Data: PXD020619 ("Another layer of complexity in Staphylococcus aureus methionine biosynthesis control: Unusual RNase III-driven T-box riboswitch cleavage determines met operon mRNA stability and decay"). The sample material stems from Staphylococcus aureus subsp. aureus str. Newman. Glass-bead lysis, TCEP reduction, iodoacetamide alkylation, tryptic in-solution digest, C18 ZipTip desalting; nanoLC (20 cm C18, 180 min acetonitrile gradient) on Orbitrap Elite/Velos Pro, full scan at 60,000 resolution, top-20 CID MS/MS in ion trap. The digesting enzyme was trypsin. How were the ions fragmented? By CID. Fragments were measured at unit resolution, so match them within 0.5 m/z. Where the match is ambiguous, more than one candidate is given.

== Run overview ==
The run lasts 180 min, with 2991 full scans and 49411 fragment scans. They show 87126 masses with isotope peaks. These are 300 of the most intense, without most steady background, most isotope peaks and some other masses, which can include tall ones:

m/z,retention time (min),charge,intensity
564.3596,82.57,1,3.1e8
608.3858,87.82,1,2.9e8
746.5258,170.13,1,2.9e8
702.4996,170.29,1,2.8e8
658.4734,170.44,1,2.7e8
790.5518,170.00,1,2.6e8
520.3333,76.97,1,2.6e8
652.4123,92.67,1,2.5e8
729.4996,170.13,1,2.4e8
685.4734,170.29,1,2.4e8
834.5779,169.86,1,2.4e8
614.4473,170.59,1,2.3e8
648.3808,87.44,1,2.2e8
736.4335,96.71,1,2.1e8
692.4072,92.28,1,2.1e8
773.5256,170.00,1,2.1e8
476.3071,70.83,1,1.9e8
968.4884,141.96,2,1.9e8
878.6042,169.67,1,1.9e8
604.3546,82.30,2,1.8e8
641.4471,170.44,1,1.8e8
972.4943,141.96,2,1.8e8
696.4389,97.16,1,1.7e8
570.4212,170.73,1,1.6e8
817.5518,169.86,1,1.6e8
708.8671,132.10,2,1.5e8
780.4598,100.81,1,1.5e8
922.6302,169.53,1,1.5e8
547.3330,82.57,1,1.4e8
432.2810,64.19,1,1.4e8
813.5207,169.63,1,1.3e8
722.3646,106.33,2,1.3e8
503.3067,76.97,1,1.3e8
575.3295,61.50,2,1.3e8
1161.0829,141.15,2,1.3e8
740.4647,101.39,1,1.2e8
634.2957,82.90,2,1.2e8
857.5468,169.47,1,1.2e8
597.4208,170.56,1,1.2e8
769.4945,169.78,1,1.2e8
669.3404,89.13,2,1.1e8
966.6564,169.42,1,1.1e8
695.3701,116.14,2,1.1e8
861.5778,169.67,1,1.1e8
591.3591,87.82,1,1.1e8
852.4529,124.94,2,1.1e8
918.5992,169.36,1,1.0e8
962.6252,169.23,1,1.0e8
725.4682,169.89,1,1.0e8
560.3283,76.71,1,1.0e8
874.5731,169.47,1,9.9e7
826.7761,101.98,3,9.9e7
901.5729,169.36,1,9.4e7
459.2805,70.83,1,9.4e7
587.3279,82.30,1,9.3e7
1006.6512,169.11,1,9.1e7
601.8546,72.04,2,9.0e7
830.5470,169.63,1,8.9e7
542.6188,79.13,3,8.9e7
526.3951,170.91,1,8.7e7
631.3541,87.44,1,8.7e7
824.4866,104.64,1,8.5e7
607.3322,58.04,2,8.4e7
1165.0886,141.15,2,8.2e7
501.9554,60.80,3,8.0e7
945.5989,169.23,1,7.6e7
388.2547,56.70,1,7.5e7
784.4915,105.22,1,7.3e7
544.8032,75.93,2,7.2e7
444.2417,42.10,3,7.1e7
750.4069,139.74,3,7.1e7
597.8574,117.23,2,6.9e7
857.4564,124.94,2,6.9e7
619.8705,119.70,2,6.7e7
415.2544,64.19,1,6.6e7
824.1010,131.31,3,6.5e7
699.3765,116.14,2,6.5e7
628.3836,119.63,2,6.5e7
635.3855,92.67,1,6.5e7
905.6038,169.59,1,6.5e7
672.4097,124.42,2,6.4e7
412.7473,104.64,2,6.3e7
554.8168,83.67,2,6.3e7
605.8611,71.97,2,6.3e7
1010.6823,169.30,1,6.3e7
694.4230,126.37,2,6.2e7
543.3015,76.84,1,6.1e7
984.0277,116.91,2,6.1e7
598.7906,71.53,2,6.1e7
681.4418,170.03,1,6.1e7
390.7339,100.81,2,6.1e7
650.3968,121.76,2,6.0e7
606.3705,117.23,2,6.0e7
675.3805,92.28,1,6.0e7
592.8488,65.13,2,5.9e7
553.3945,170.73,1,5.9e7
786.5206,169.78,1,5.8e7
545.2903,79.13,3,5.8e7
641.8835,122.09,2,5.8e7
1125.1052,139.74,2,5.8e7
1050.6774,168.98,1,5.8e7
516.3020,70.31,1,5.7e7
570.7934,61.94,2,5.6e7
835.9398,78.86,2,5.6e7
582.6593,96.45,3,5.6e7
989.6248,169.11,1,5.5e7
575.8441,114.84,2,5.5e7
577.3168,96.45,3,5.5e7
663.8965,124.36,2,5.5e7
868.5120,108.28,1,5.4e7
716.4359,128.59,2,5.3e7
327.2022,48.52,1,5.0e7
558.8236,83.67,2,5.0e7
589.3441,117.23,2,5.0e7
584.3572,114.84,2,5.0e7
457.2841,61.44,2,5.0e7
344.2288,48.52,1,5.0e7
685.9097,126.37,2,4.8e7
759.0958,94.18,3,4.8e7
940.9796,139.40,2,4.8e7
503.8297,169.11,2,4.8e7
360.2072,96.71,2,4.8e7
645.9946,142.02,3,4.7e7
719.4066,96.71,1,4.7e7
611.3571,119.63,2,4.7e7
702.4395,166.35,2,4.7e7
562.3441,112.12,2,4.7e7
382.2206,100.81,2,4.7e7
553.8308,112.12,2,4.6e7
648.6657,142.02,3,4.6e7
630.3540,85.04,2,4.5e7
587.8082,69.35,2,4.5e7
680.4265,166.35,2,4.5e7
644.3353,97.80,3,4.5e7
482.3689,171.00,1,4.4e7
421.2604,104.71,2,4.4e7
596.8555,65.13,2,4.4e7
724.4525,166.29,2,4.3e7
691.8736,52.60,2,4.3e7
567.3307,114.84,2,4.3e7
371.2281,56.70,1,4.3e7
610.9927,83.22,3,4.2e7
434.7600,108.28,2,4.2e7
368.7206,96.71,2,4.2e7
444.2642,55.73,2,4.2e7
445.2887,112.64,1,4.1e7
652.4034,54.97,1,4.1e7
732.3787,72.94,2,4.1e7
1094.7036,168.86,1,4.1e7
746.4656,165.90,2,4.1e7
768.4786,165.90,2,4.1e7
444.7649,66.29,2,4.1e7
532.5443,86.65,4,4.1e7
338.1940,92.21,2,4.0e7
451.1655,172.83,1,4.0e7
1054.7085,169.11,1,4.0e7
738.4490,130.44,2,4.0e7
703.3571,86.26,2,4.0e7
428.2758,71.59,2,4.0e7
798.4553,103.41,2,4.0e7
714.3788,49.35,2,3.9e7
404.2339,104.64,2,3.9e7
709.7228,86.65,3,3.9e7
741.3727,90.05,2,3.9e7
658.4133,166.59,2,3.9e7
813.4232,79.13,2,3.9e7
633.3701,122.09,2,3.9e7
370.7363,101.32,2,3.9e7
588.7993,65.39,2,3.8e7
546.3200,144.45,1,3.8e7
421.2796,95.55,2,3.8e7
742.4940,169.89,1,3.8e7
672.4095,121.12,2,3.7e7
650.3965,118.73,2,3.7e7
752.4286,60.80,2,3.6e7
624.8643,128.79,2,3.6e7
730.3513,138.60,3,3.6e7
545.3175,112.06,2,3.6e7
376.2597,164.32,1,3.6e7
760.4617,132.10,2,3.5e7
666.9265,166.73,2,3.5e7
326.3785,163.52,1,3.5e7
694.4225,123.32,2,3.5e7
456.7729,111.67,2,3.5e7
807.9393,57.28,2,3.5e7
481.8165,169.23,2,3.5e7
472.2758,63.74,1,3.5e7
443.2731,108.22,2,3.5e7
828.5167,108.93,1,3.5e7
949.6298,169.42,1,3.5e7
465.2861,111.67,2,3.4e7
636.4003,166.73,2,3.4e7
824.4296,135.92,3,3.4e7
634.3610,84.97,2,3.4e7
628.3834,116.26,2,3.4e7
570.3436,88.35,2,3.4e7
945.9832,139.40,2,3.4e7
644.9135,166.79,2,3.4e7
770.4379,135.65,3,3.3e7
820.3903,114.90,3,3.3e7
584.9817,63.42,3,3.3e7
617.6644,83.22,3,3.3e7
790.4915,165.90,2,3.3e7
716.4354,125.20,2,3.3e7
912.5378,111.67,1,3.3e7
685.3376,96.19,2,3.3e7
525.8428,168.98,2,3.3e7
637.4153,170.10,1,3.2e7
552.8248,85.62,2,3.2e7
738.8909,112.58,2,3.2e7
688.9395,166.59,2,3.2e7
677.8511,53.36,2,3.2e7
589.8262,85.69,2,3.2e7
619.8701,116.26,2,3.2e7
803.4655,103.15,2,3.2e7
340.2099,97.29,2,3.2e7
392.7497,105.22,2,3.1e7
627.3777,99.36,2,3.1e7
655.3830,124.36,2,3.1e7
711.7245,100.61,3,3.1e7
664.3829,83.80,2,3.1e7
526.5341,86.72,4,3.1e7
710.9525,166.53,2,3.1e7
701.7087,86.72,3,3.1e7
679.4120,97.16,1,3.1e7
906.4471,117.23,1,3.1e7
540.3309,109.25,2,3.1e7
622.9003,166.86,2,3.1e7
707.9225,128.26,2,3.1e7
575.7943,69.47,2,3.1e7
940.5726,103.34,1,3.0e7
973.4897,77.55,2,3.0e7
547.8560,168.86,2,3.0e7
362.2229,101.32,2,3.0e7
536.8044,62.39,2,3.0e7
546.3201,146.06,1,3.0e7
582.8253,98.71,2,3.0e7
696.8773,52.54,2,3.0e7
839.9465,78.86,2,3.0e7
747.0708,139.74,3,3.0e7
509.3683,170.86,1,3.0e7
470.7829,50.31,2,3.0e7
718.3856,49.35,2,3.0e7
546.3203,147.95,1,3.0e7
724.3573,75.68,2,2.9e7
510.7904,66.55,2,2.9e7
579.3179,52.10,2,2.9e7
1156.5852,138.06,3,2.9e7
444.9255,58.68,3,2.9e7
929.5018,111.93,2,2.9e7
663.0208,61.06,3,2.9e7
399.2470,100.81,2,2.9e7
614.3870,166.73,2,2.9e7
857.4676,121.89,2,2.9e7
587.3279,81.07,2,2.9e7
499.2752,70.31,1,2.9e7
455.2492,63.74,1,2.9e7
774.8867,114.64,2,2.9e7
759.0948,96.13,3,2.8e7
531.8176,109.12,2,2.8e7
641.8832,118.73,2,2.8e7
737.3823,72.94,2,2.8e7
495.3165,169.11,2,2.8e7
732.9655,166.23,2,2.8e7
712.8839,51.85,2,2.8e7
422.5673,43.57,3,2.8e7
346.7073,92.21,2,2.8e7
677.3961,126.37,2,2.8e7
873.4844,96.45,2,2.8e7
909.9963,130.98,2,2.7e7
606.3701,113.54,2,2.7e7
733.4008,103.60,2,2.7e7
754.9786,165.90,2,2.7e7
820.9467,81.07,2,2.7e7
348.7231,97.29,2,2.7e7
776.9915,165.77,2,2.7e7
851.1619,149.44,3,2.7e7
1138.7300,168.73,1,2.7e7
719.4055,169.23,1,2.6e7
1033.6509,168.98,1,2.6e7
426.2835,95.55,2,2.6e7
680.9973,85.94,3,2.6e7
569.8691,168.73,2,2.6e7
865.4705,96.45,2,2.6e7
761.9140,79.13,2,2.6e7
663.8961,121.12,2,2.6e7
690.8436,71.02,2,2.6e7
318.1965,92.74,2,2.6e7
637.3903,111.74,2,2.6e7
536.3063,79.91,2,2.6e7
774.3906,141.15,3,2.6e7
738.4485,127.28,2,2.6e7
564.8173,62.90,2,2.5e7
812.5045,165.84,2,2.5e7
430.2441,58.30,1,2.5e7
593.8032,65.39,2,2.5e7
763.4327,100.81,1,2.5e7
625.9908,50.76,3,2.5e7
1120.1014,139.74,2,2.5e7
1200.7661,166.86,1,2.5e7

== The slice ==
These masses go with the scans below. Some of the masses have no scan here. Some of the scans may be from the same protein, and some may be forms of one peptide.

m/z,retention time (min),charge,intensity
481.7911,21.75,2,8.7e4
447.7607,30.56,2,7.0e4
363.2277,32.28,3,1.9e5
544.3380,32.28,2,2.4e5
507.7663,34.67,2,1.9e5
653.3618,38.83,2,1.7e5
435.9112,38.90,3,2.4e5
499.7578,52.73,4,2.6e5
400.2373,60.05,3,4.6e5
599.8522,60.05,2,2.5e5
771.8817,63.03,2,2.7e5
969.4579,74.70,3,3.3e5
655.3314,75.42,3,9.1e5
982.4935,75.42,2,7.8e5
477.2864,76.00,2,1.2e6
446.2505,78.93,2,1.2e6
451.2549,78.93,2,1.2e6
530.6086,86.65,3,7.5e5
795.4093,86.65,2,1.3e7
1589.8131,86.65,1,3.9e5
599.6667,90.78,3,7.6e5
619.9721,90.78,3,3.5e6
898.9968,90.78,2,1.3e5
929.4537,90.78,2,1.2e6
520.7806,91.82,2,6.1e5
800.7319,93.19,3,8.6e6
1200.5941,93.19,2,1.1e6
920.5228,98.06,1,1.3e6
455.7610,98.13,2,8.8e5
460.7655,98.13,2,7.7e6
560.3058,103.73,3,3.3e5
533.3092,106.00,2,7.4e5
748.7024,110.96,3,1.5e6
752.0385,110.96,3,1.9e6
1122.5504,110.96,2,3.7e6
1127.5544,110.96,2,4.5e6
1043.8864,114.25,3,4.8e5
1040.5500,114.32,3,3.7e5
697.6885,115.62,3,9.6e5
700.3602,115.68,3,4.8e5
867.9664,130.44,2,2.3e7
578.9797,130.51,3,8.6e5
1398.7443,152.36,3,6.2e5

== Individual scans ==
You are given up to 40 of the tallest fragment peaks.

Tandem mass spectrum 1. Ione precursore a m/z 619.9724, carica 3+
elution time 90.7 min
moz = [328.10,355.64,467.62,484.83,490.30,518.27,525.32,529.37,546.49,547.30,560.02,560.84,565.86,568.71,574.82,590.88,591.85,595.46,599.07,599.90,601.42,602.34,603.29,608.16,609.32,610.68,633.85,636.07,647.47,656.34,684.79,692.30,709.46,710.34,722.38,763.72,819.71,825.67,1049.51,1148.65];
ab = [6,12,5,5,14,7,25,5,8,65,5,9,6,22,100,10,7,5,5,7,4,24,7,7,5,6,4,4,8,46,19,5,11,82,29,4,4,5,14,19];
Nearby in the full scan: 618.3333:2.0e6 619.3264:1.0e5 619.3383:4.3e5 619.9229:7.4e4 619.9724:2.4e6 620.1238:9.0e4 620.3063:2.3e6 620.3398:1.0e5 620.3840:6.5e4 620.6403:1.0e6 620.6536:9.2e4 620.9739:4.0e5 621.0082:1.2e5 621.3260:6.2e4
Putative peptide: SGDHVILPDDVYGGTFR[Label:13C(6)15N(4)]
ID confidence: 99%
Could also be: none
Protein: cysteine-S-conjugate beta-lyase (NWMN_0350, A0A0H3K6W7)
Ion assignments: 574.82 b11++, 710.34 y6, 547.30 y5, 656.34 b12++, 722.38 b7, 525.32 b10++, 568.71 y10++, 1148.65 b11, 684.79 b13++, 490.30 y4, 1049.51 b10, 355.64 y6++, 647.47 b12-H2O++, 609.32 b6, 529.37 y5-H2O, 692.30 y6-H2O

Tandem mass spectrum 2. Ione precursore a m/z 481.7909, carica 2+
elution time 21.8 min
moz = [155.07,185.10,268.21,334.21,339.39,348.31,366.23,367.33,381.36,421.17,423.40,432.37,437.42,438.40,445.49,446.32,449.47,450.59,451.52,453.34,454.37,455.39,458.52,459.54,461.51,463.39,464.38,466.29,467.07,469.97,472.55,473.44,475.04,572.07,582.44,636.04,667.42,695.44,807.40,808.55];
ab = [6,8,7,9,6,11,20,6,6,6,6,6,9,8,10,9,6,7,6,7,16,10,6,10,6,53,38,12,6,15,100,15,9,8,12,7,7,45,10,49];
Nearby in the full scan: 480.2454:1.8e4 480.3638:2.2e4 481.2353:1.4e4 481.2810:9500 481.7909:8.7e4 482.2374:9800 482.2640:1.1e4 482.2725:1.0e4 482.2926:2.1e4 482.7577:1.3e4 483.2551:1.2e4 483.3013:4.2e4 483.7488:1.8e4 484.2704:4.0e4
Putative peptide: SR[Label:13C(6)15N(4)]AEQLIK[Label:13C(6)15N(2)]
ID confidence: 98%
Could also be: none
Protein: GTP cyclohydrolase 1 type 2 homolog (SAV1559, P67272)
Ion assignments: 472.55 p-H2O++, 808.55 b7, 695.44 b6, 454.37 b4, 582.44 b5, 348.31 b6++, 437.42 b4-NH3, 268.21 y2, 667.42 a6, 381.36 y3, 155.07 y1

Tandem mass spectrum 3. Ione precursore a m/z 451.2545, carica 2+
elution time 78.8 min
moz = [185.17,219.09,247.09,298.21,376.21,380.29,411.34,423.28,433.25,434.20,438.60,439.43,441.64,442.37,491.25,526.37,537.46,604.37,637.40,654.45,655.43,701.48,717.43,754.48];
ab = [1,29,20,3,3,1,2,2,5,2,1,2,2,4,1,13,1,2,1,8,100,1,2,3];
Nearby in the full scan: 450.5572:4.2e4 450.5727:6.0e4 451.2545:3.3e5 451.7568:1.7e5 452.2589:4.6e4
Putative peptide: FVEDLIR[Label:13C(6)15N(4)]
ID confidence: 99%
Could also be: none
Protein: GTP cyclohydrolase FolE2 (folE2, A6QEL9)
Ion assignments: 655.43 y5, 219.09 a2, 247.09 b2, 526.37 y4, 442.37 p-H2O++, 754.48 y6, 376.21 b3, 298.21 y2, 604.37 b5, 411.34 y3, 717.43 b6, 491.25 b4, 185.17 y1

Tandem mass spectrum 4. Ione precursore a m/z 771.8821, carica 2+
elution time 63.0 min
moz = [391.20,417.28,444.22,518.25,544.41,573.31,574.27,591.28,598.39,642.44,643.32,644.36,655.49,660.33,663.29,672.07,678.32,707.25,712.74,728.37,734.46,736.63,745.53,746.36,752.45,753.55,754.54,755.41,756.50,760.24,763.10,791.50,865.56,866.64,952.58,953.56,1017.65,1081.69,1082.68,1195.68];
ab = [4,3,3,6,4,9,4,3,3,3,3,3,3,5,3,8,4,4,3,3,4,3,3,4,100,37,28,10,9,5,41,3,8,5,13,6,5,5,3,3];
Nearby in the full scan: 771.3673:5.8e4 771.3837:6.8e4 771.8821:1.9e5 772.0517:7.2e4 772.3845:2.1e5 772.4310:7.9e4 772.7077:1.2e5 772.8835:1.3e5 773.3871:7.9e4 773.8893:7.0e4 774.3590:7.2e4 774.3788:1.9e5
Putative peptide: EAFNESIPHTIER
ID confidence: 50%
Could also be: EAFNESIPHTLER, 50%
Leucine and isoleucine cannot be told apart here.
Protein: cysteine-S-conjugate beta-lyase (NWMN_0350, A0A0H3K6W7)
Ion assignments (first sequence): 752.45 y6, 763.10 p-H2O++, 753.55 y6 iso1, 952.58 y8, 573.31 b5-H2O, 672.07 y11++, 865.56 y7, 518.25 y4, 953.56 y8 iso1, 660.33 b6-H2O, 866.64 y7 iso1, 1081.69 y9, 678.32 b6, 734.46 y6-H2O, 598.39 y10++, 1195.68 y10, 655.49 y5, 591.28 b5, 791.50 b7, 444.22 b4-H2O, 417.28 y3, 1082.68 y9 iso1

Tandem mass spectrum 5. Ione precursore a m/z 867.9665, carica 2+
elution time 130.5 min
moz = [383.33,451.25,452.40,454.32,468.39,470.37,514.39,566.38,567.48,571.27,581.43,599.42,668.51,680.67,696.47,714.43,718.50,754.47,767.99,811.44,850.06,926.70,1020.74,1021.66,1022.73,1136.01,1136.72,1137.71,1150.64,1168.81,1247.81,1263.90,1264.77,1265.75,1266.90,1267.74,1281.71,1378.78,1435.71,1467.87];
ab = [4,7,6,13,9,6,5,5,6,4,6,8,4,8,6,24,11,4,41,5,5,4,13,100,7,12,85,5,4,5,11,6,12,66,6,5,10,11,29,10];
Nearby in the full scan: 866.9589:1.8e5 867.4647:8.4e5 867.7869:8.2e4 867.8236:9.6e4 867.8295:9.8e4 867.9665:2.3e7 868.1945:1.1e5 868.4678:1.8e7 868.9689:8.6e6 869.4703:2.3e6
Putative peptide: LSVGLEDPDELIADIK[Label:13C(6)15N(2)]
ID confidence: 99%
Could also be: none
Protein: cysteine-S-conjugate beta-lyase (NWMN_0350, A0A0H3K6W7)
Ion assignments: 1021.66 y9, 1136.72 y10, 1265.75 y11, 767.99 y14++, 1435.71 y13, 714.43 b7, 454.32 y4, 718.50 y13++, 1378.78 y12, 1281.71 b12, 1467.87 b14, 599.42 b6, 680.67 y6, 1022.73 y9 iso1, 1266.90 y11 iso1, 696.47 b7-H2O, 567.48 y5, 581.43 b6-H2O, 470.37 b5, 1137.71 y10 iso1, 1168.81 b11, 1150.64 b11-H2O, 926.70 b9, 383.33 y3

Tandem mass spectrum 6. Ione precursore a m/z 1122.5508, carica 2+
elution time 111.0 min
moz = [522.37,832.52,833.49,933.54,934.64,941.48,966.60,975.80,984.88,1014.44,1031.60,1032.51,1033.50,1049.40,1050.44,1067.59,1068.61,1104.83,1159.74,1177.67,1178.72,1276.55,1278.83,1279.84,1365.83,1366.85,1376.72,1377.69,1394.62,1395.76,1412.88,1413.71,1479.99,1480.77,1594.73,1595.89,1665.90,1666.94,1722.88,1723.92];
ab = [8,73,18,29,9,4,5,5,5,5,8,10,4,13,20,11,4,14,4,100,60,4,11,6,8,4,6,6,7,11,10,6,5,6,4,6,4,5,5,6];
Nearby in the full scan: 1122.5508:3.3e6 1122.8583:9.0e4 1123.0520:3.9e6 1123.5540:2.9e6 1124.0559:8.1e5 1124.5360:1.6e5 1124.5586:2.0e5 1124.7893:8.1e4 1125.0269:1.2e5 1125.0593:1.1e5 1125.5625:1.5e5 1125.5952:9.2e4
Putative peptide: YISSQADNSTPFTPNVSLFR
ID confidence: 99%
Could also be: none
Protein: Aminotransferase, class V (NWMN_1616, A0A0H3K8Z8)
Ion assignments: 1177.67 y10, 832.52 y7, 1178.72 y10 iso1, 933.54 y8, 1050.44 b10-NH3, 833.49 y7 iso1, 1049.40 b10-H2O, 1067.59 b10, 1395.76 b13-NH3, 1278.83 y11, 1412.88 b13, 934.64 y8 iso1, 1365.83 y12, 522.37 y4, 1394.62 b13-H2O, 1413.71 b13 iso1, 1279.84 y11 iso1, 1595.89 a15, 1666.94 y15 iso1, 966.60 b9, 1722.88 b16, 1665.90 y15, 1068.61 b10 iso1, 1159.74 y10-H2O, 1594.73 y14, 1366.85 y12 iso1

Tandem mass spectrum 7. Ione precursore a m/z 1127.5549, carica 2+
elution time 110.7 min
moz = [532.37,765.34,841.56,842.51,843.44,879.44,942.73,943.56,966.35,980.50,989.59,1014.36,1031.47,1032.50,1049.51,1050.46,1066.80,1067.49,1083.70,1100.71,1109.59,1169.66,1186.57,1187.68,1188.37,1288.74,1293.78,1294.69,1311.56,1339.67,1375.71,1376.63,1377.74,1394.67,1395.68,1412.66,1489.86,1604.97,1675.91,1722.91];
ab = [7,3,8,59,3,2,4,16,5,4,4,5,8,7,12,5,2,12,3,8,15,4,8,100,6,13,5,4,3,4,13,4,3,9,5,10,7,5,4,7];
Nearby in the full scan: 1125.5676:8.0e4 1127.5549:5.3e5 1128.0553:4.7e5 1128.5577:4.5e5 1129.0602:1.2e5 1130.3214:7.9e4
Compared with scan 6, this peptide measures about 10.01 Da heavier. Shared peaks include that scan's b9, b10, b13 and b16. Shifted by that mass: that scan's y4 to 532.37, y7 to 842.51, y8 to 943.56, y10 to 1187.68, y11 to 1288.74.
Putative peptide: YISSQADNSTPFTPNVSLFR[Label:13C(6)15N(4)]
ID confidence: 99%
Could also be: none
Protein: Aminotransferase, class V (NWMN_1616, A0A0H3K8Z8)
Ion assignments: 1187.68 y10, 842.51 y7, 943.56 y8, 1288.74 y11, 1375.71 y12, 1049.51 b10-H2O, 1067.49 b10, 1412.66 b13, 1394.67 b13-H2O, 1489.86 y13, 532.37 y4, 1722.91 b16, 966.35 b9, 1604.97 y14, 1169.66 y10-H2O, 989.59 y18++, 1376.63 y12 iso1, 1675.91 y15, 980.50 y18-H2O++, 765.34 b7, 1311.56 b12, 843.44 y7 iso1, 879.44 b8

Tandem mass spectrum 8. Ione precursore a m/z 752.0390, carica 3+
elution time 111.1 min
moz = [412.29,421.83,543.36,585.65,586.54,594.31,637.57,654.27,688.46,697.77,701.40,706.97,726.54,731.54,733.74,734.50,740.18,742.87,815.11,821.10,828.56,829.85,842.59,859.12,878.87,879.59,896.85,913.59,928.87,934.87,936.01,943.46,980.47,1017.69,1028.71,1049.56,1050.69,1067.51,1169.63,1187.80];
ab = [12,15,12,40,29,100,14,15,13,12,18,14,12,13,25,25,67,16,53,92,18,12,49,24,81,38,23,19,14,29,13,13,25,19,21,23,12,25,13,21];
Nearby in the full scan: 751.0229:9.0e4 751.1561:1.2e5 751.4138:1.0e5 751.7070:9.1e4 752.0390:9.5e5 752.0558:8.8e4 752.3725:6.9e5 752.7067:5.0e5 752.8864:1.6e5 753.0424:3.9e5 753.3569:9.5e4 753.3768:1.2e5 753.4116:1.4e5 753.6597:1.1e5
Same neutral mass as scan 7, at another charge and at about the same time. Shared peaks include scan 7's b8, b10, y7, y8 and y10.
Putative peptide: YISSQADNSTPFTPNVSLFR[Label:13C(6)15N(4)]
ID confidence: 60%
Could also be: something else, 40%
Protein: Aminotransferase, class V (NWMN_1616, A0A0H3K8Z8), if the peptide is right
Ion assignments: 594.31 y10++, 842.59 y7, 585.65 y10-H2O++, 879.59 b8, 1067.51 b10, 1049.56 b10-H2O, 1187.80 y10, 421.83 y7++, 706.97 b13++, 943.46 y8, 688.46 y12++, 1050.69 b10-H2O iso1

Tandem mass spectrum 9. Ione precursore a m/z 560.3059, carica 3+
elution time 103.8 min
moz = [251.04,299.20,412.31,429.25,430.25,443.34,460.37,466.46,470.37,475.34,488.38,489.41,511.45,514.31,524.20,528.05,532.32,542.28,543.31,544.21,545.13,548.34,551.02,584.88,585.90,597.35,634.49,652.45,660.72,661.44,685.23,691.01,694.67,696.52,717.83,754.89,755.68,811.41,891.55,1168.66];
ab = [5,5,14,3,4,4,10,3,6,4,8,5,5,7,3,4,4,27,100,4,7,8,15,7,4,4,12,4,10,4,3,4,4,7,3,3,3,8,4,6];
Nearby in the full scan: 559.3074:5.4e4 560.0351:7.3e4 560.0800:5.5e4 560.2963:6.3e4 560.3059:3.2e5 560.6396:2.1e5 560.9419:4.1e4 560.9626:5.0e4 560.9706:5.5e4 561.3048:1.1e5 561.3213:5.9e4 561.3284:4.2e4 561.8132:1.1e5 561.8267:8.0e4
Putative peptide: IAQVNAVDLDEVLNR[Label:13C(6)15N(4)]
ID confidence: 99%
Could also be: none
Protein: Probable manganese-dependent inorganic pyrophosphatase (ppaC, P65752)
Ion assignments: 542.28 y9++, 412.31 y3 or b4, 634.49 y11++ or b12++, 811.41 b8, 584.88 b11++, 696.52 b7, 1168.66 b11, 299.20 y2, 597.35 b6, 691.01 b13++

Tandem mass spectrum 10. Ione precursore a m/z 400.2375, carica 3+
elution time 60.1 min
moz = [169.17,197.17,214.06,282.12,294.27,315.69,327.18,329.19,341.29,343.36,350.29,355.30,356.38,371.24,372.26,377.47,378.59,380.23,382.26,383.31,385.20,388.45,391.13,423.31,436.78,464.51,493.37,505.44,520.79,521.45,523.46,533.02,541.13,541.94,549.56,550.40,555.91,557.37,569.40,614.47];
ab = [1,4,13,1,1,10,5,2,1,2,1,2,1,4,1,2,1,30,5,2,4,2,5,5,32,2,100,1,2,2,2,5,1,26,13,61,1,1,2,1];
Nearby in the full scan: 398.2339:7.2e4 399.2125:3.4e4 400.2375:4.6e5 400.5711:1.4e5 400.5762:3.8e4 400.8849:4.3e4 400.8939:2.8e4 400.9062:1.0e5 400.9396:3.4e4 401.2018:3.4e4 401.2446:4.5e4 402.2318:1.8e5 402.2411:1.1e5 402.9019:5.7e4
Putative peptide: VNLIEMRPVK
ID confidence: 99%
Could also be: none
Protein: Methylenetetrahydrofolate--tRNA-(uracil-5-)-methyltransferase TrmFO (trmFO, A6QGF1)
Ion assignments: 493.37 y8++, 550.40 y9++, 436.78 y7++, 380.23 y6++, 214.06 b2, 315.69 y5++, 327.18 b3, 423.31 b4-NH3, 371.24 y6-H2O++, 197.17 b2-NH3

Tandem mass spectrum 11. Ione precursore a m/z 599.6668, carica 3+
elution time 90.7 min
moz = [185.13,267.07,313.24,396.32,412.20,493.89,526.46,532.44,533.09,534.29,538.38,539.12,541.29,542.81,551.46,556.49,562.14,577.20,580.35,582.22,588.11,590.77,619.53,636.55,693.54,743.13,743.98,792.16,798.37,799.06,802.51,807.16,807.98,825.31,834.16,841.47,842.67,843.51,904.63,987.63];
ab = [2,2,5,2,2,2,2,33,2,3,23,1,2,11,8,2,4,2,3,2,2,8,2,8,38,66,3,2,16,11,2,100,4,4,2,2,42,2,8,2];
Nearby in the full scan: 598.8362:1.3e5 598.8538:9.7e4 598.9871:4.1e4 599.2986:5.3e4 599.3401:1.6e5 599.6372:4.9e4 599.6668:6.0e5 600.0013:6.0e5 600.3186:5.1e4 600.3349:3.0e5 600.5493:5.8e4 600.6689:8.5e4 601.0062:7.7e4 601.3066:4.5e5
Putative peptide: IAQVNAVDLDEVLNRK
ID confidence: 90%
Could also be: none
Protein: Probable manganese-dependent inorganic pyrophosphatase (ppaC, P65752)
Ion assignments: 807.16 y14++, 743.13 y13++, 842.67 y15++, 693.54 y12++, 532.44 y14-H2O+++, 538.38 y14+++, 798.37 y14-H2O++ or y14-NH3++, 551.46 y9++, 636.55 y11++, 313.24 b3, 562.14 y15+++, 580.35 b6-NH3, 493.89 y8++, 185.13 b2

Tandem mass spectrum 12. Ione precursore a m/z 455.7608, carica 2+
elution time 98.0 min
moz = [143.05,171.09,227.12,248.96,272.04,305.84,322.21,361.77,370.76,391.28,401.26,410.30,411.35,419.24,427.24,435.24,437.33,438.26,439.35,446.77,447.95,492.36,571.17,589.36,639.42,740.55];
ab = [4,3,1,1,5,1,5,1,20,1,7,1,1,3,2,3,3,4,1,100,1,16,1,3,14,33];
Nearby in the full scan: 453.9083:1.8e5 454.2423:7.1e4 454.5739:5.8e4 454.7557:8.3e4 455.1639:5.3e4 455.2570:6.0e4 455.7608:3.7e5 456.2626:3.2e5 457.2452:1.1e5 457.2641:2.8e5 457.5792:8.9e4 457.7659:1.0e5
Putative peptide: GITFGLFR
ID confidence: 99%
Could also be: none
Protein: cysteine-S-conjugate beta-lyase (NWMN_0350, A0A0H3K6W7)
Ion assignments: 446.77 p-H2O++, 740.55 y6, 370.76 y6++, 492.36 y4, 639.42 y5, 401.26 b4-H2O, 322.21 y2, 272.04 b3, 143.05 a2, 435.24 y3, 419.24 b4, 171.09 b2, 589.36 b6

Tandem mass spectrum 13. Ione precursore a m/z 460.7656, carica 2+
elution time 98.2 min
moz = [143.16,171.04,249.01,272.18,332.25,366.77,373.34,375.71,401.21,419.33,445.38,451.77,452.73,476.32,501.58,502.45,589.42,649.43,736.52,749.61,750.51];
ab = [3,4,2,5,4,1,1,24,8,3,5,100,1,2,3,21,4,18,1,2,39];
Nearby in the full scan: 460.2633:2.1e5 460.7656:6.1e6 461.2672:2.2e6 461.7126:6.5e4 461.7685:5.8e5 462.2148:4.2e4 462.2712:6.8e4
Compared with scan 12, this peptide measures about 10.01 Da heavier. Recurring here: that scan's b3, b4 and b6. Shifted by that mass: that scan's y2 to 332.25, y3 to 445.38, y4 to 502.45, y5 to 649.43, y6 to 750.51.
Putative peptide: GITFGLFR[Label:13C(6)15N(4)]
ID confidence: 99%
Could also be: none
Protein: cysteine-S-conjugate beta-lyase (NWMN_0350, A0A0H3K6W7)
Ion assignments: 451.77 p-H2O++, 750.51 y6, 375.71 y6++, 502.45 y4, 649.43 y5, 401.21 b4-H2O, 272.18 b3, 445.38 y3, 332.25 y2, 589.42 b6, 143.16 a2, 419.33 b4, 476.32 b5, 736.52 b7

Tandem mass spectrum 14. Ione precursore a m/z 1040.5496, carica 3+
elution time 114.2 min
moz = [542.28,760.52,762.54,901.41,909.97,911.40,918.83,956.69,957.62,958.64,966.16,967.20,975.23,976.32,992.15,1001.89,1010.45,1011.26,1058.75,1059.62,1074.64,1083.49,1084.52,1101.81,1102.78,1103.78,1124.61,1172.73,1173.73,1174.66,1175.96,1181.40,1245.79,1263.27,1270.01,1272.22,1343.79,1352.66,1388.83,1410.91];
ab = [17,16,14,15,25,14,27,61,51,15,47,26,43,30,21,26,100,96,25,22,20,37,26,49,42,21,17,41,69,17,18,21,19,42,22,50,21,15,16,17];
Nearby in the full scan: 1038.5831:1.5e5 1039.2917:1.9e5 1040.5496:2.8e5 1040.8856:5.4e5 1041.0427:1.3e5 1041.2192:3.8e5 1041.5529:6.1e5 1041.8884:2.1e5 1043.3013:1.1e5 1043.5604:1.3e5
Putative peptide: INHTIPVVNIPVGYSETIDTPVQTLDQR
ID confidence: 60%
Could also be: something else, 40%
Protein: Glycosyl transferase, group 1 family protein (NWMN_0527, A0A0H3KB58), if the peptide is right
Ion assignments: 1010.45 y18++, 956.69 y8, 1101.81 b10, 1102.78 b10 iso1, 1172.73 y10, 760.52 y6

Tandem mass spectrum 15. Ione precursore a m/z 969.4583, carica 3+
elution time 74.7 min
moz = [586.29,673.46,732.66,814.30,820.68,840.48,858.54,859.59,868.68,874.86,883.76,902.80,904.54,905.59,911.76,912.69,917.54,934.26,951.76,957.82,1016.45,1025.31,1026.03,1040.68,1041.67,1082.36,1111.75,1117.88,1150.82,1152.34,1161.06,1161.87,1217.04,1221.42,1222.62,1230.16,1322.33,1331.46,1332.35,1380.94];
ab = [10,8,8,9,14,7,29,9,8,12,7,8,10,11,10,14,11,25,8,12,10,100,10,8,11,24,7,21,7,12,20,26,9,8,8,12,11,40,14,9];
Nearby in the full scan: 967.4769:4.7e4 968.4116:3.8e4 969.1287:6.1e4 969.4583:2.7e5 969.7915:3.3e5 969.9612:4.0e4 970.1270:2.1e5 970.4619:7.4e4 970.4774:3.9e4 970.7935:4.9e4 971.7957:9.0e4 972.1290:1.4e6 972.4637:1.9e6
Putative peptide: GVEYHSANPPLYDSSTFHQTSLGGDVK
ID confidence: 90%
Could also be: none
Protein: cysteine-S-conjugate beta-lyase (NWMN_0350, A0A0H3K6W7)
Ion assignments: 1025.31 y19++, 1331.46 b25++, 858.54 b8, 1082.36 y20++, 1117.88 y21++, 1161.06 y22++, 874.86 y24+++, 1322.33 b25-H2O++, 1041.67 y10, 586.29 b5, 904.54 y9, 1217.04 b22++, 859.59 b8 iso1, 1380.94 b26++, 673.46 b6, 732.66 y14++, 840.48 b8-H2O

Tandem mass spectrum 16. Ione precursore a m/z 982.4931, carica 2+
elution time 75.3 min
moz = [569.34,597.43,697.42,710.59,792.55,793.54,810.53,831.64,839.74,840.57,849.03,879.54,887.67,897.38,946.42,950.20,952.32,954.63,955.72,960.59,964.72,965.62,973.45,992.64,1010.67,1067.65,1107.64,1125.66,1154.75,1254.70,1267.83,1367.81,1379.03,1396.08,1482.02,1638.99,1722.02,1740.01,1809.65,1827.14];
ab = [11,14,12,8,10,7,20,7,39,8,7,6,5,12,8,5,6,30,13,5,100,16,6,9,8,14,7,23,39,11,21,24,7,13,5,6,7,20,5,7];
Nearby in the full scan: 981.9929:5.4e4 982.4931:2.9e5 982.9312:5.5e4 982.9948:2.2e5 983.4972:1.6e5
Putative peptide: HSTNEQLSLDEINNTIK[Label:13C(6)15N(2)]
ID confidence: 99%
Could also be: none
Protein: Divalent metal cation transporter MntH (mntH, A6QFW1)
Ion assignments: 839.74 y7, 1154.75 y10, 954.63 y8, 1367.81 b12, 1125.66 b10, 1267.83 y11, 810.53 b7, 1740.01 y15, 1067.65 y9, 597.43 y5, 1396.08 y12, 955.72 y8 iso1, 697.42 b6, 569.34 b5, 1254.70 b11, 792.55 b7-H2O, 992.64 b9-H2O, 840.57 y7 iso1, 710.59 y6, 1010.67 b9, 1722.02 y15-H2O, 1827.14 y16, 849.03 b15++, 1107.64 b10-H2O, 1638.99 y14, 879.54 b8-H2O

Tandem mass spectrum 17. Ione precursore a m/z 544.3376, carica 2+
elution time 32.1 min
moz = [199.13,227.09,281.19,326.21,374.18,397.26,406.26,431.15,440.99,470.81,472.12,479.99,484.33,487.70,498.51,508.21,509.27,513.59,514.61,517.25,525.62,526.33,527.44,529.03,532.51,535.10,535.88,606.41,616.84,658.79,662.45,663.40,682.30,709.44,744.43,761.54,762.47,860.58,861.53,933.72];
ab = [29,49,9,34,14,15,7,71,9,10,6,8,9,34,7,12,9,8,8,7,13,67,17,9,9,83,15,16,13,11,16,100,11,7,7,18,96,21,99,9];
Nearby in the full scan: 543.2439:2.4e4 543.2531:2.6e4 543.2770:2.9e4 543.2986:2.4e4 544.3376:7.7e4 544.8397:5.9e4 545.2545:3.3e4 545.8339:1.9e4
Putative peptide: ILVVGAEK[Label:13C(6)15N(2)]DK[Label:13C(6)15N(2)]
ID confidence: 99%
Could also be: none
Protein: Probable manganese-dependent inorganic pyrophosphatase (ppaC, P65752)
Ion assignments: 663.40 y6, 861.53 y8, 762.47 y7, 535.10 p-H2O++, 431.15 y8++, 227.09 b2, 487.70 y9++, 326.21 b3, 199.13 a2, 606.41 y5, 397.26 a4, 682.30 b7, 517.25 y4-H2O, 744.43 y7-H2O, 406.26 y3

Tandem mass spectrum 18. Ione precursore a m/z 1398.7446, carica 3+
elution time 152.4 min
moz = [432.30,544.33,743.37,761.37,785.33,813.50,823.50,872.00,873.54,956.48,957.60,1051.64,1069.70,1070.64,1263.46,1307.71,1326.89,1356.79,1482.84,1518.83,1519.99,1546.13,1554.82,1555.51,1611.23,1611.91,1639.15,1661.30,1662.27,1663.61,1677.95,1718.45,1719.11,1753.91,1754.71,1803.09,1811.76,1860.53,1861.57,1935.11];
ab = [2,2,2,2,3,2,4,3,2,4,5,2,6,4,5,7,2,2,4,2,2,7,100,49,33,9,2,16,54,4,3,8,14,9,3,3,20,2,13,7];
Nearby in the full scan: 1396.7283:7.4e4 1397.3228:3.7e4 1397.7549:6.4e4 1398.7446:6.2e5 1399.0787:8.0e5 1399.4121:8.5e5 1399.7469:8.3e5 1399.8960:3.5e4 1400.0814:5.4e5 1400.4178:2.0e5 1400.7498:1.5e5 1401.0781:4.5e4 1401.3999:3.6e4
Putative peptide: AQQFVDALTLPLVSVSLGGVETILSHPATMSHAALPEEVR[Label:13C(6)15N(4)]
ID confidence: 60%
Could also be: something else, 40%
Protein: cysteine-S-conjugate beta-lyase (NWMN_0350, A0A0H3K6W7), if the peptide is right
Ion assignments: 1554.82 y30++, 1611.23 y31++, 1661.30 y32++, 1753.91 y34++, 1069.70 b10-H2O, 957.60 b9-NH3, 1263.46 y24++, 823.50 y7, 956.48 b9-H2O, 872.00 y16++, 743.37 b7-NH3, 873.54 b8, 544.33 b10++, 1860.53 y36++, 1518.83 y14

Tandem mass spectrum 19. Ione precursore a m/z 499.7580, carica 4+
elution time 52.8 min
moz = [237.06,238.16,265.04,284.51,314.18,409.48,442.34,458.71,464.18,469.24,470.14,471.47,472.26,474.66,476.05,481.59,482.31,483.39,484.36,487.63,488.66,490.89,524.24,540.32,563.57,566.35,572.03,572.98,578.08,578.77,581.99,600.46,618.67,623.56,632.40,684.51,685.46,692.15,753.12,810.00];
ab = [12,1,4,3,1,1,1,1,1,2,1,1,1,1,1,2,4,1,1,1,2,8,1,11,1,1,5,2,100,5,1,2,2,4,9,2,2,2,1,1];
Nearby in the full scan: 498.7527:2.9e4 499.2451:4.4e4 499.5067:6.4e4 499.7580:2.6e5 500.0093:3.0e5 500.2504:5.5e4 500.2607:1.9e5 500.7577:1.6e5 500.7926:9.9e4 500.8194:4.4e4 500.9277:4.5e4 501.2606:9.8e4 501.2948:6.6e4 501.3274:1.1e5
Putative peptide: TYINK[Label:13C(6)15N(2)]DQDIVDDYK[Label:13C(6)15N(2)]NK[Label:13C(6)15N(2)]
ID confidence: 50%
Could also be: something else, 50%
Protein: GTP cyclohydrolase FolE2 (folE2, A6QEL9), if the peptide is right
Ion assignments: 578.08 y14+++, 237.06 a2, 540.32 y13+++, 632.40 y15+++, 265.04 b2

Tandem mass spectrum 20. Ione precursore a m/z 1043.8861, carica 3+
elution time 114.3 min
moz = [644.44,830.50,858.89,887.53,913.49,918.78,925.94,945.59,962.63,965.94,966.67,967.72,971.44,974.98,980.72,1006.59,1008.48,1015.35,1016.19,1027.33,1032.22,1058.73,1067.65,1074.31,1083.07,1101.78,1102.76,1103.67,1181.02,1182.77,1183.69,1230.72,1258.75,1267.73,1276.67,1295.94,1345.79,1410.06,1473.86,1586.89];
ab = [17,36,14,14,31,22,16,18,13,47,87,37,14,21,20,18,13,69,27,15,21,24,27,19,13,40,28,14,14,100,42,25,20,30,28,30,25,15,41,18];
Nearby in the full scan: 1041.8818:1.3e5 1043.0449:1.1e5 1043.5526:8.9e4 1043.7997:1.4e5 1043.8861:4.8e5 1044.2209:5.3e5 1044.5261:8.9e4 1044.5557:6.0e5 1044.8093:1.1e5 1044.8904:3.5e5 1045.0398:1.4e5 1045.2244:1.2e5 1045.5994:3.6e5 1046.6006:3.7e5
Putative peptide: INHTIPVVNIPVGYSETIDTPVQTLDQR[Label:13C(6)15N(4)]
ID confidence: 60%
Could also be: something else, 40%
Protein: Glycosyl transferase, group 1 family protein (NWMN_0527, A0A0H3KB58), if the peptide is right
Ion assignments: 1182.77 y10, 966.67 y8, 1015.35 y18++, 1183.69 y10 iso1, 1101.78 b10, 967.72 y8 iso1, 1102.76 b10 iso1, 1067.65 y9, 974.98 b18++, 1032.22 b19++, 1181.02 b22++

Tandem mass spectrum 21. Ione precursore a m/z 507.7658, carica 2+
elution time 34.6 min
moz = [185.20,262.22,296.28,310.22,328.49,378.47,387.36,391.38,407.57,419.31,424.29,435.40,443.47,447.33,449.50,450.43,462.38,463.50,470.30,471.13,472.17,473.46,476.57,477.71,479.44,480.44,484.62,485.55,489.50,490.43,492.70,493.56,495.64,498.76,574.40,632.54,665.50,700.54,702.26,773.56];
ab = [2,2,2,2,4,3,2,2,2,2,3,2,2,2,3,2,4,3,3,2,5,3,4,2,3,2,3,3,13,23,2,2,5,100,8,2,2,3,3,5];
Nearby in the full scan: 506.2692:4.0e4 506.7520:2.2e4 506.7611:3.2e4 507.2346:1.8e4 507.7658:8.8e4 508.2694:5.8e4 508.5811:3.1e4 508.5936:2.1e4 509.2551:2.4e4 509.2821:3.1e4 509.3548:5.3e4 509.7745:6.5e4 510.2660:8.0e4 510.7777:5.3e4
Putative peptide: QIAQTYYK
ID confidence: 99%
Could also be: none
Protein: Aminotransferase, class V (NWMN_1616, A0A0H3K8Z8)
Ion assignments: 498.76 p-H2O++, 574.40 y4, 773.56 y6, 473.46 y3, 424.29 b4-NH3, 310.22 y2, 387.36 y6++

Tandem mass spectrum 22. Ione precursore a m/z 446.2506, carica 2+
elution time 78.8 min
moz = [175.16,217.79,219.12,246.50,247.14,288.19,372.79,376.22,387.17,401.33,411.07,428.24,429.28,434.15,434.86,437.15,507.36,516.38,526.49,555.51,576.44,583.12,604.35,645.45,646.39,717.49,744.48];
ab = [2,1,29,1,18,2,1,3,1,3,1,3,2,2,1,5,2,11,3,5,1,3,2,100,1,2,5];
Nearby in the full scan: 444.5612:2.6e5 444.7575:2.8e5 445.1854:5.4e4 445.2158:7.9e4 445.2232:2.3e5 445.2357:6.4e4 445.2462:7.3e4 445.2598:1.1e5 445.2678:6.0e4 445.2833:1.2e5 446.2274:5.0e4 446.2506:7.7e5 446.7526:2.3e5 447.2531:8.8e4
Against scan 3, this peptide measures about 10.01 Da lighter. The peaks in common include scan 3's b2, b3 and b5. Shifted by that mass: scan 3's y1 to 175.16, y3 to 401.33, y4 to 516.38, y5 to 645.45, y6 to 744.48.
Putative peptide: FVEDLIR
ID confidence: 99%
Could also be: none
Protein: GTP cyclohydrolase FolE2 (folE2, A6QEL9)
Ion assignments: 645.45 y5, 219.12 a2, 247.14 b2, 516.38 y4, 744.48 y6, 376.22 b3, 401.33 y3, 604.35 b5, 175.16 y1, 646.39 y5 iso1

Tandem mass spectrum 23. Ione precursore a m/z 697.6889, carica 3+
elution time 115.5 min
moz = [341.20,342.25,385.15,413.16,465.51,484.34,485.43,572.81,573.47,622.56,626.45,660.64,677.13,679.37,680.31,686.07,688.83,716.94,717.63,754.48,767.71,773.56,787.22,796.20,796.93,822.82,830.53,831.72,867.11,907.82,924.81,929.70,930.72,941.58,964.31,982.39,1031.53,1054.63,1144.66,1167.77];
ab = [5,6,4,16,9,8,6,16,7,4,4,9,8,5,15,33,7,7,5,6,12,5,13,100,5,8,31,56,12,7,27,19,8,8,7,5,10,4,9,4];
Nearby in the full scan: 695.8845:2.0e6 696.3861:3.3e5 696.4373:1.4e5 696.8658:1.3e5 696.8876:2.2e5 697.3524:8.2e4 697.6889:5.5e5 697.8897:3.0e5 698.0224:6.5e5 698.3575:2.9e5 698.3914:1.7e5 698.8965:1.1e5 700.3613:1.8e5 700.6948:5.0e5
Putative peptide: QDDAAGTLYNIVGFQTHLK
ID confidence: 99%
Could also be: none
Protein: Methylenetetrahydrofolate--tRNA-(uracil-5-)-methyltransferase TrmFO (trmFO, A6QGF1)
Ion assignments: 796.20 y14++, 831.72 y15++, 830.53 y7, 924.81 y17++, 929.70 y8, 413.16 b4-NH3, 867.11 y16++, 767.71 y13++, 1031.53 b10-H2O, 660.64 y11++, 1144.66 b11-H2O, 465.51 y8++, 930.72 y8 iso1, 716.94 y12++, 754.48 b8-H2O, 341.20 b3-H2O, 982.39 y18++, 773.56 y6, 626.45 y5

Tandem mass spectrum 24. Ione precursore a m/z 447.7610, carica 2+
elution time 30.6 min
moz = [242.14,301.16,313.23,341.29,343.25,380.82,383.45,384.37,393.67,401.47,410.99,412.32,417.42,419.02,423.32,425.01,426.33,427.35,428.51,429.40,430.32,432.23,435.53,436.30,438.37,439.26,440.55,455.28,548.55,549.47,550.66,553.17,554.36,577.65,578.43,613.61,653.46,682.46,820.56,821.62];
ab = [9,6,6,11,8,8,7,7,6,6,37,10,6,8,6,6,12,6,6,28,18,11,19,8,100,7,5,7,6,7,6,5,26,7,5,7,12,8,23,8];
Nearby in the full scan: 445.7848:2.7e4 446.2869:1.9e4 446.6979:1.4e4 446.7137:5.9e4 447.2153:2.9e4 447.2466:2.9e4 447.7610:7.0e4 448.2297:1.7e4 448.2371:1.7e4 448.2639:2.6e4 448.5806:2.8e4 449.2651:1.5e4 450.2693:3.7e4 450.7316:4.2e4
Putative peptide: AGLVVANDK[Label:13C(6)15N(2)]
ID confidence: 99%
Could also be: none
Protein: Pseudouridine synthase (NWMN_1108, A0A0H3K874)
Ion assignments: 438.37 p-H2O++, 554.36 y5, 653.46 y6, 341.29 b4, 412.32 y8++ or a5, 242.14 b3, 455.28 y4

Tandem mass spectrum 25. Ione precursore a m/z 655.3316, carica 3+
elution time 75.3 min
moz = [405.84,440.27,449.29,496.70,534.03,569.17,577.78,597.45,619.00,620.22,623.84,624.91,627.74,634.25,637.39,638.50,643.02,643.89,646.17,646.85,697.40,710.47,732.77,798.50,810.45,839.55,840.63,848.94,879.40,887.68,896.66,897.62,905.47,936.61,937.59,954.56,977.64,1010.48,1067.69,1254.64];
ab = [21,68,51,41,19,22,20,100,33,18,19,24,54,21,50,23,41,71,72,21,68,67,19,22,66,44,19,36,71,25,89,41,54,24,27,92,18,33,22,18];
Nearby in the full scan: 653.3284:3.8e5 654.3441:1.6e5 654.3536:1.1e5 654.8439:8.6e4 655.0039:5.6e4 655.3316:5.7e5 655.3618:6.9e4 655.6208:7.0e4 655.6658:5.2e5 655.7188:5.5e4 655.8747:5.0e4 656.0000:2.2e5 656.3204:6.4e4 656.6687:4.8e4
Same neutral mass as scan 16, at another charge and at about the same time. Recurring here: scan 16's b9, b11, b15++, y5, y6, y7, y8 and y9.
Putative peptide: HSTNEQLSLDEINNTIK[Label:13C(6)15N(2)]
ID confidence: 99%
Could also be: none
Protein: Divalent metal cation transporter MntH (mntH, A6QFW1)
Ion assignments: 597.45 y5, 954.56 y8, 896.66 b16-H2O++, 440.27 b4, 697.40 b6, 710.47 y6, 810.45 b7, 905.47 b16++, 627.74 b11++, 449.29 b8++, 839.55 y7, 848.94 b15++, 1010.48 b9, 619.00 b11-H2O++, 937.59 y8-NH3, 798.50 b14++, 1067.69 y9, 569.17 b5 or y10-H2O++, 405.84 b7++, 634.25 y11++, 577.78 y10++, 840.63 y7 iso1, 1254.64 b11

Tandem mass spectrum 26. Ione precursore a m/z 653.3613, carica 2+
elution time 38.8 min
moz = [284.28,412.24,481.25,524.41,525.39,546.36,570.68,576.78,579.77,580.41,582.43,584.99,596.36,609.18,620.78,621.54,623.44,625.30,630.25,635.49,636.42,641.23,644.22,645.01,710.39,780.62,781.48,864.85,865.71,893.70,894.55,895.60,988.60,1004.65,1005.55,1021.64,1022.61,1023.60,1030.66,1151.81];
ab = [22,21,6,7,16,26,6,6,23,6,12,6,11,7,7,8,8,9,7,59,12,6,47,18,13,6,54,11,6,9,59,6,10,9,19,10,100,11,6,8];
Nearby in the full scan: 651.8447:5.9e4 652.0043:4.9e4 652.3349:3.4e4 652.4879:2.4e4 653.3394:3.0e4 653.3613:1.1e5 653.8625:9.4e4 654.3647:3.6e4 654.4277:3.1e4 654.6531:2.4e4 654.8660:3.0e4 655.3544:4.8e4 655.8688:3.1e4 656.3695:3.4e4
Putative peptide: FK[Label:13C(6)15N(2)]QIAQTYYK[Label:13C(6)15N(2)]
ID confidence: 99%
Could also be: none
Protein: Aminotransferase, class V (NWMN_1616, A0A0H3K8Z8)
Ion assignments: 1022.61 y8, 894.55 y7, 781.48 y6, 644.22 p-H2O++, 579.77 y9++, 284.28 b2, 412.24 b3, 1005.55 y8-NH3, 525.39 b4, 710.39 y5, 582.43 y4, 1023.60 y8 iso1, 596.36 b5, 988.60 b8, 1004.65 y8-H2O, 1151.81 b9, 895.60 y7 iso1, 481.25 y3

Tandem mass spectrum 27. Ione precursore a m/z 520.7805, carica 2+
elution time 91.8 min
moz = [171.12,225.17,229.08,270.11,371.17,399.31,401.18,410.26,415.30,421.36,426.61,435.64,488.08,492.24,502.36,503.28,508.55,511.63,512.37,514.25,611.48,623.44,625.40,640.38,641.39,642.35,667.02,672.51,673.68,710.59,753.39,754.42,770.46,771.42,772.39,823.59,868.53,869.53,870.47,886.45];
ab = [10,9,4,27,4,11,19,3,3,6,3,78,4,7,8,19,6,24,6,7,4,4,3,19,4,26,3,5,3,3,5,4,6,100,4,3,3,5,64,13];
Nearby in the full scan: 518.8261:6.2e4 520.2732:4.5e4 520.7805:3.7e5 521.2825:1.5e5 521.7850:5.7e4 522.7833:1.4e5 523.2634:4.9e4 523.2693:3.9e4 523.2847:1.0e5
Putative peptide: GLVEQLMDK[Label:13C(6)15N(2)]
ID confidence: 99%
Could also be: none
Protein: Pseudouridine synthase (NWMN_1108, A0A0H3K874)
Ion assignments: 771.42 y6, 435.64 y7++, 870.47 y7, 270.11 y2 or b3, 642.35 y5, 511.63 p-H2O++, 401.18 y3, 640.38 b6, 886.45 b8, 399.31 b4, 171.12 b2, 514.25 y4, 492.24 y8++, 869.53 b8-NH3, 641.39 b6 iso1, 772.39 y6 iso1, 623.44 b6-NH3, 625.40 y5-NH3, 868.53 b8-H2O

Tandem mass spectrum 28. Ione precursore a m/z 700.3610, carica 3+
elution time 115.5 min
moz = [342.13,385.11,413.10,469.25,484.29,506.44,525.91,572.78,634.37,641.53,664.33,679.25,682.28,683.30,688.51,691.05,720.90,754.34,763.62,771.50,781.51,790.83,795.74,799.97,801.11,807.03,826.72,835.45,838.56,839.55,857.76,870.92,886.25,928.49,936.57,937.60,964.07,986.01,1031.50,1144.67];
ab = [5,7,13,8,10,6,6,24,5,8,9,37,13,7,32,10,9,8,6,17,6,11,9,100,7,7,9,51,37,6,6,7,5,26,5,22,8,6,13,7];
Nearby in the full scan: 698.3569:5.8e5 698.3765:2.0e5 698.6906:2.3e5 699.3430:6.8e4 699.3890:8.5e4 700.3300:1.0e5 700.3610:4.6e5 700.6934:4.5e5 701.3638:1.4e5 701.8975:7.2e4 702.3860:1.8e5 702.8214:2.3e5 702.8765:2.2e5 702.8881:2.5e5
Compared with scan 23, the neutral mass is about 8.02 Da heavier. Moved by the same mass, divided by the ion's charge: scan 23's y5 to 634.37, y6 to 781.51, y7 to 838.56, y8 to 937.60, y8++ to 469.25.
Putative peptide: QDDAAGTLYNIVGFQTHLK[Label:13C(6)15N(2)]
ID confidence: 99%
Could also be: none
Protein: Methylenetetrahydrofolate--tRNA-(uracil-5-)-methyltransferase TrmFO (trmFO, A6QGF1)
Ion assignments: 799.97 y14++, 835.45 y15++, 838.56 y7, 928.49 y17++, 572.78 b11-H2O++, 937.60 y8, 771.50 y13++, 1031.50 b10-H2O, 413.10 b4-NH3, 484.29 b5-NH3, 664.33 y11++, 826.72 y15-H2O++, 720.90 y12++, 964.07 b18-H2O++, 469.25 y8++, 754.34 b8-H2O, 870.92 y16++, 781.51 y6, 986.01 y18++, 839.55 y7 iso1, 506.44 y4, 634.37 y5, 342.13 b3-NH3

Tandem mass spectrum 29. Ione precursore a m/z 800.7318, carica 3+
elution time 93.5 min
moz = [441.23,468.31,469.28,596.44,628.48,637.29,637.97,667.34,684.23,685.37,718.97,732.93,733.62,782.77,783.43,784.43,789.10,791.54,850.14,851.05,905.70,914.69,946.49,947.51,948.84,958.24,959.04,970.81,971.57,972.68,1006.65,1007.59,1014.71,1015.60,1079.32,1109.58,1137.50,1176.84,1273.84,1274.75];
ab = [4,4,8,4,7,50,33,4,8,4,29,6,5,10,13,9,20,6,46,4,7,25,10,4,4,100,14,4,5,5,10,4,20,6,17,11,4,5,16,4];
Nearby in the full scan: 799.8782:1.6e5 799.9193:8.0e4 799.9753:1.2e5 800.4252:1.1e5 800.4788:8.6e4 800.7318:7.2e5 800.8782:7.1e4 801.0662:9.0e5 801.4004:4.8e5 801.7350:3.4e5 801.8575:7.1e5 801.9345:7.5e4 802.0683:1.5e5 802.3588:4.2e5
Putative peptide: QDEISEVYYPGLTTAHLEQAK[Label:13C(6)15N(2)]
ID confidence: 99%
Could also be: none
Protein: cysteine-S-conjugate beta-lyase (NWMN_0350, A0A0H3K6W7)
Ion assignments: 958.24 y17++, 637.29 y12++, 850.14 y15++, 718.97 y13++, 914.69 y16++, 1014.71 y18++, 1079.32 y19++ or b19-H2O++, 1273.84 y12, 783.43 b7-H2O, 1109.58 b9-H2O, 946.49 b8-H2O, 1006.65 y9, 469.28 b4-NH3, 628.48 y12-H2O++, 791.54 y14-H2O++, 733.62 y6, 1176.84 y11, 1274.75 y12 iso1, 468.31 b4-H2O, 1007.59 y9 iso1, 596.44 y5

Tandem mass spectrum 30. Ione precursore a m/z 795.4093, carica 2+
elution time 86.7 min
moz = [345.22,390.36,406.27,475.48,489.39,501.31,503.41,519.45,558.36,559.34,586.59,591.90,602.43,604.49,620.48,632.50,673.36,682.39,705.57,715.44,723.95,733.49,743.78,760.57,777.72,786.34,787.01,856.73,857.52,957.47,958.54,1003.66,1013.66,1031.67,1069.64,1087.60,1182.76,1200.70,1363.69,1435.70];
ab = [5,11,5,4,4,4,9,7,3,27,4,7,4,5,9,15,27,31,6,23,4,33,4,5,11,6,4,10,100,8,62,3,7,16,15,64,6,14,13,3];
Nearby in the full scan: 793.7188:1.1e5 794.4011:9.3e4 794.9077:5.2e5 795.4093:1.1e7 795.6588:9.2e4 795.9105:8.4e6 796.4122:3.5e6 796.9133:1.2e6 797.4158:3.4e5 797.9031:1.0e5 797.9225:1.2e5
Putative peptide: LIYIETPSNPC[Carbamidomethyl]FK[Label:13C(6)15N(2)]
ID confidence: 99%
Could also be: none
Protein: cysteine-S-conjugate beta-lyase (NWMN_0350, A0A0H3K6W7)
Ion assignments: 857.52 y7, 1087.60 y9, 958.54 y8, 733.49 b6, 682.39 y11++, 559.34 y4, 673.36 y5, 715.44 b6-H2O, 1031.67 b9, 632.50 b5, 1069.64 y9-H2O, 1200.70 y10, 1363.69 y11, 390.36 b3, 503.41 b4, 1013.66 b9-H2O, 591.90 y10-H2O++, 1182.76 y10-H2O, 705.57 a6, 604.49 a5, 760.57 y6, 475.48 a4, 1003.66 a9, 1435.70 b12

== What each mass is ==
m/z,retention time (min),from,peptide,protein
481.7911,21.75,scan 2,SR[Label:13C(6)15N(4)]AEQLIK[Label:13C(6)15N(2)],SAV1559
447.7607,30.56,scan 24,AGLVVANDK[Label:13C(6)15N(2)],Pseudouridine synthase (A0A0H3K874)
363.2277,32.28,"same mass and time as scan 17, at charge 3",ILVVGAEK[Label:13C(6)15N(2)]DK[Label:13C(6)15N(2)],ppaC
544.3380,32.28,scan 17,ILVVGAEK[Label:13C(6)15N(2)]DK[Label:13C(6)15N(2)],ppaC
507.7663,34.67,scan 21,QIAQTYYK,"Aminotransferase, class V (A0A0H3K8Z8)"
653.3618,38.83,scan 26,FK[Label:13C(6)15N(2)]QIAQTYYK[Label:13C(6)15N(2)],"Aminotransferase, class V (A0A0H3K8Z8)"
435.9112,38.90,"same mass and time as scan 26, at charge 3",FK[Label:13C(6)15N(2)]QIAQTYYK[Label:13C(6)15N(2)],"Aminotransferase, class V (A0A0H3K8Z8)"
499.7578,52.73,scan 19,TYINK[Label:13C(6)15N(2)]DQDIVDDYK[Label:13C(6)15N(2)]NK[Label:13C(6)15N(2)] (only a guess),"folE2, if the peptide is right"
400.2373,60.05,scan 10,VNLIEMRPVK,trmFO
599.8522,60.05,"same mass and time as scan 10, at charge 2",VNLIEMRPVK,trmFO
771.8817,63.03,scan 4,EAFNESIPHTIER (I or L uncertain),cysteine-S-conjugate beta-lyase (A0A0H3K6W7)
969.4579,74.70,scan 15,GVEYHSANPPLYDSSTFHQTSLGGDVK,cysteine-S-conjugate beta-lyase (A0A0H3K6W7)
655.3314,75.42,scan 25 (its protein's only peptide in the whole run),HSTNEQLSLDEINNTIK[Label:13C(6)15N(2)],mntH (rests on one peptide)
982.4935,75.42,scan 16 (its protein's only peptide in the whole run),HSTNEQLSLDEINNTIK[Label:13C(6)15N(2)],mntH (rests on one peptide)
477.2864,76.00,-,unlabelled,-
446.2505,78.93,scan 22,FVEDLIR,folE2
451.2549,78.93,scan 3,FVEDLIR[Label:13C(6)15N(4)],folE2
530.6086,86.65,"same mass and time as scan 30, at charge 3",LIYIETPSNPC[Carbamidomethyl]FK[Label:13C(6)15N(2)],cysteine-S-conjugate beta-lyase (A0A0H3K6W7)
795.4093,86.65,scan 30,LIYIETPSNPC[Carbamidomethyl]FK[Label:13C(6)15N(2)],cysteine-S-conjugate beta-lyase (A0A0H3K6W7)
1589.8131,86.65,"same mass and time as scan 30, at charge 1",LIYIETPSNPC[Carbamidomethyl]FK[Label:13C(6)15N(2)],cysteine-S-conjugate beta-lyase (A0A0H3K6W7)
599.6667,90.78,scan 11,IAQVNAVDLDEVLNRK,ppaC
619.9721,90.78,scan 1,SGDHVILPDDVYGGTFR[Label:13C(6)15N(4)],cysteine-S-conjugate beta-lyase (A0A0H3K6W7)
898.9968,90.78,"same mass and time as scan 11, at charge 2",IAQVNAVDLDEVLNRK,ppaC
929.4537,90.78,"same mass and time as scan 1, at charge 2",SGDHVILPDDVYGGTFR[Label:13C(6)15N(4)],cysteine-S-conjugate beta-lyase (A0A0H3K6W7)
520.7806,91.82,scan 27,GLVEQLMDK[Label:13C(6)15N(2)],Pseudouridine synthase (A0A0H3K874)
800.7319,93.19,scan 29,QDEISEVYYPGLTTAHLEQAK[Label:13C(6)15N(2)],cysteine-S-conjugate beta-lyase (A0A0H3K6W7)
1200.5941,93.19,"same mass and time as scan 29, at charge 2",QDEISEVYYPGLTTAHLEQAK[Label:13C(6)15N(2)],cysteine-S-conjugate beta-lyase (A0A0H3K6W7)
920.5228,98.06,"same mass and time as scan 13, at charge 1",GITFGLFR[Label:13C(6)15N(4)],cysteine-S-conjugate beta-lyase (A0A0H3K6W7)
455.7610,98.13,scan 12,GITFGLFR,cysteine-S-conjugate beta-lyase (A0A0H3K6W7)
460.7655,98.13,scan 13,GITFGLFR[Label:13C(6)15N(4)],cysteine-S-conjugate beta-lyase (A0A0H3K6W7)
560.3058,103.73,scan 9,IAQVNAVDLDEVLNR[Label:13C(6)15N(4)],ppaC
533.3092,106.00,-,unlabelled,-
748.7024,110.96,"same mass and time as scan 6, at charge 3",YISSQADNSTPFTPNVSLFR,"Aminotransferase, class V (A0A0H3K8Z8)"
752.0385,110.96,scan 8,YISSQADNSTPFTPNVSLFR[Label:13C(6)15N(4)] (uncertain),"Aminotransferase, class V (A0A0H3K8Z8), if the peptide is right"
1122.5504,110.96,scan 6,YISSQADNSTPFTPNVSLFR,"Aminotransferase, class V (A0A0H3K8Z8)"
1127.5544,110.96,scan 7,YISSQADNSTPFTPNVSLFR[Label:13C(6)15N(4)],"Aminotransferase, class V (A0A0H3K8Z8)"
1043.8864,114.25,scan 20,INHTIPVVNIPVGYSETIDTPVQTLDQR[Label:13C(6)15N(4)] (uncertain),"Glycosyl transferase, group 1 family protein (A0A0H3KB58), if the peptide is right"
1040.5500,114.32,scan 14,INHTIPVVNIPVGYSETIDTPVQTLDQR (uncertain),"Glycosyl transferase, group 1 family protein (A0A0H3KB58), if the peptide is right"
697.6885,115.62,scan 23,QDDAAGTLYNIVGFQTHLK,trmFO
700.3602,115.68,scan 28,QDDAAGTLYNIVGFQTHLK[Label:13C(6)15N(2)],trmFO
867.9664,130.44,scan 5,LSVGLEDPDELIADIK[Label:13C(6)15N(2)],cysteine-S-conjugate beta-lyase (A0A0H3K6W7)
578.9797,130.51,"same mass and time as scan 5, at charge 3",LSVGLEDPDELIADIK[Label:13C(6)15N(2)],cysteine-S-conjugate beta-lyase (A0A0H3K6W7)
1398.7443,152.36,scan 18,AQQFVDALTLPLVSVSLGGVETILSHPATMSHAALPEEVR[Label:13C(6)15N(4)] (uncertain),"cysteine-S-conjugate beta-lyase (A0A0H3K6W7), if the peptide is right"

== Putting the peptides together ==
- Scans 1, 4, 5, 12, 13, 15, 29 and 30: 7 peptides of cysteine-S-conjugate beta-lyase (NWMN_0350, A0A0H3K6W7). These scans cover residues 16-42, 88-104, 138-150, 267-287, 346-369 and 374-386 of its 386 residues. Scan 18 may belong here too.
- Scans 6, 7, 21 and 26: 3 peptides of Aminotransferase, class V (NWMN_1616, A0A0H3K8Z8). These scans cover residues 94-103 and 231-250 of its 386 residues. Scan 8 may belong here too.
- Scans 9, 11 and 17: 3 peptides of Probable manganese-dependent inorganic pyrophosphatase (ppaC, P65752). These scans cover residues 216-231 and 264-273 of its 309 residues.
- Scans 10, 23 and 28: 2 peptides of Methylenetetrahydrofolate--tRNA-(uracil-5-)-methyltransferase TrmFO (trmFO, A6QGF1). These scans cover residues 28-37 and 266-284 of its 435 residues.
- Scans 24 and 27: 2 peptides of Pseudouridine synthase (NWMN_1108, A0A0H3K874). These scans cover residues 40-48 and 157-165 of its 305 residues.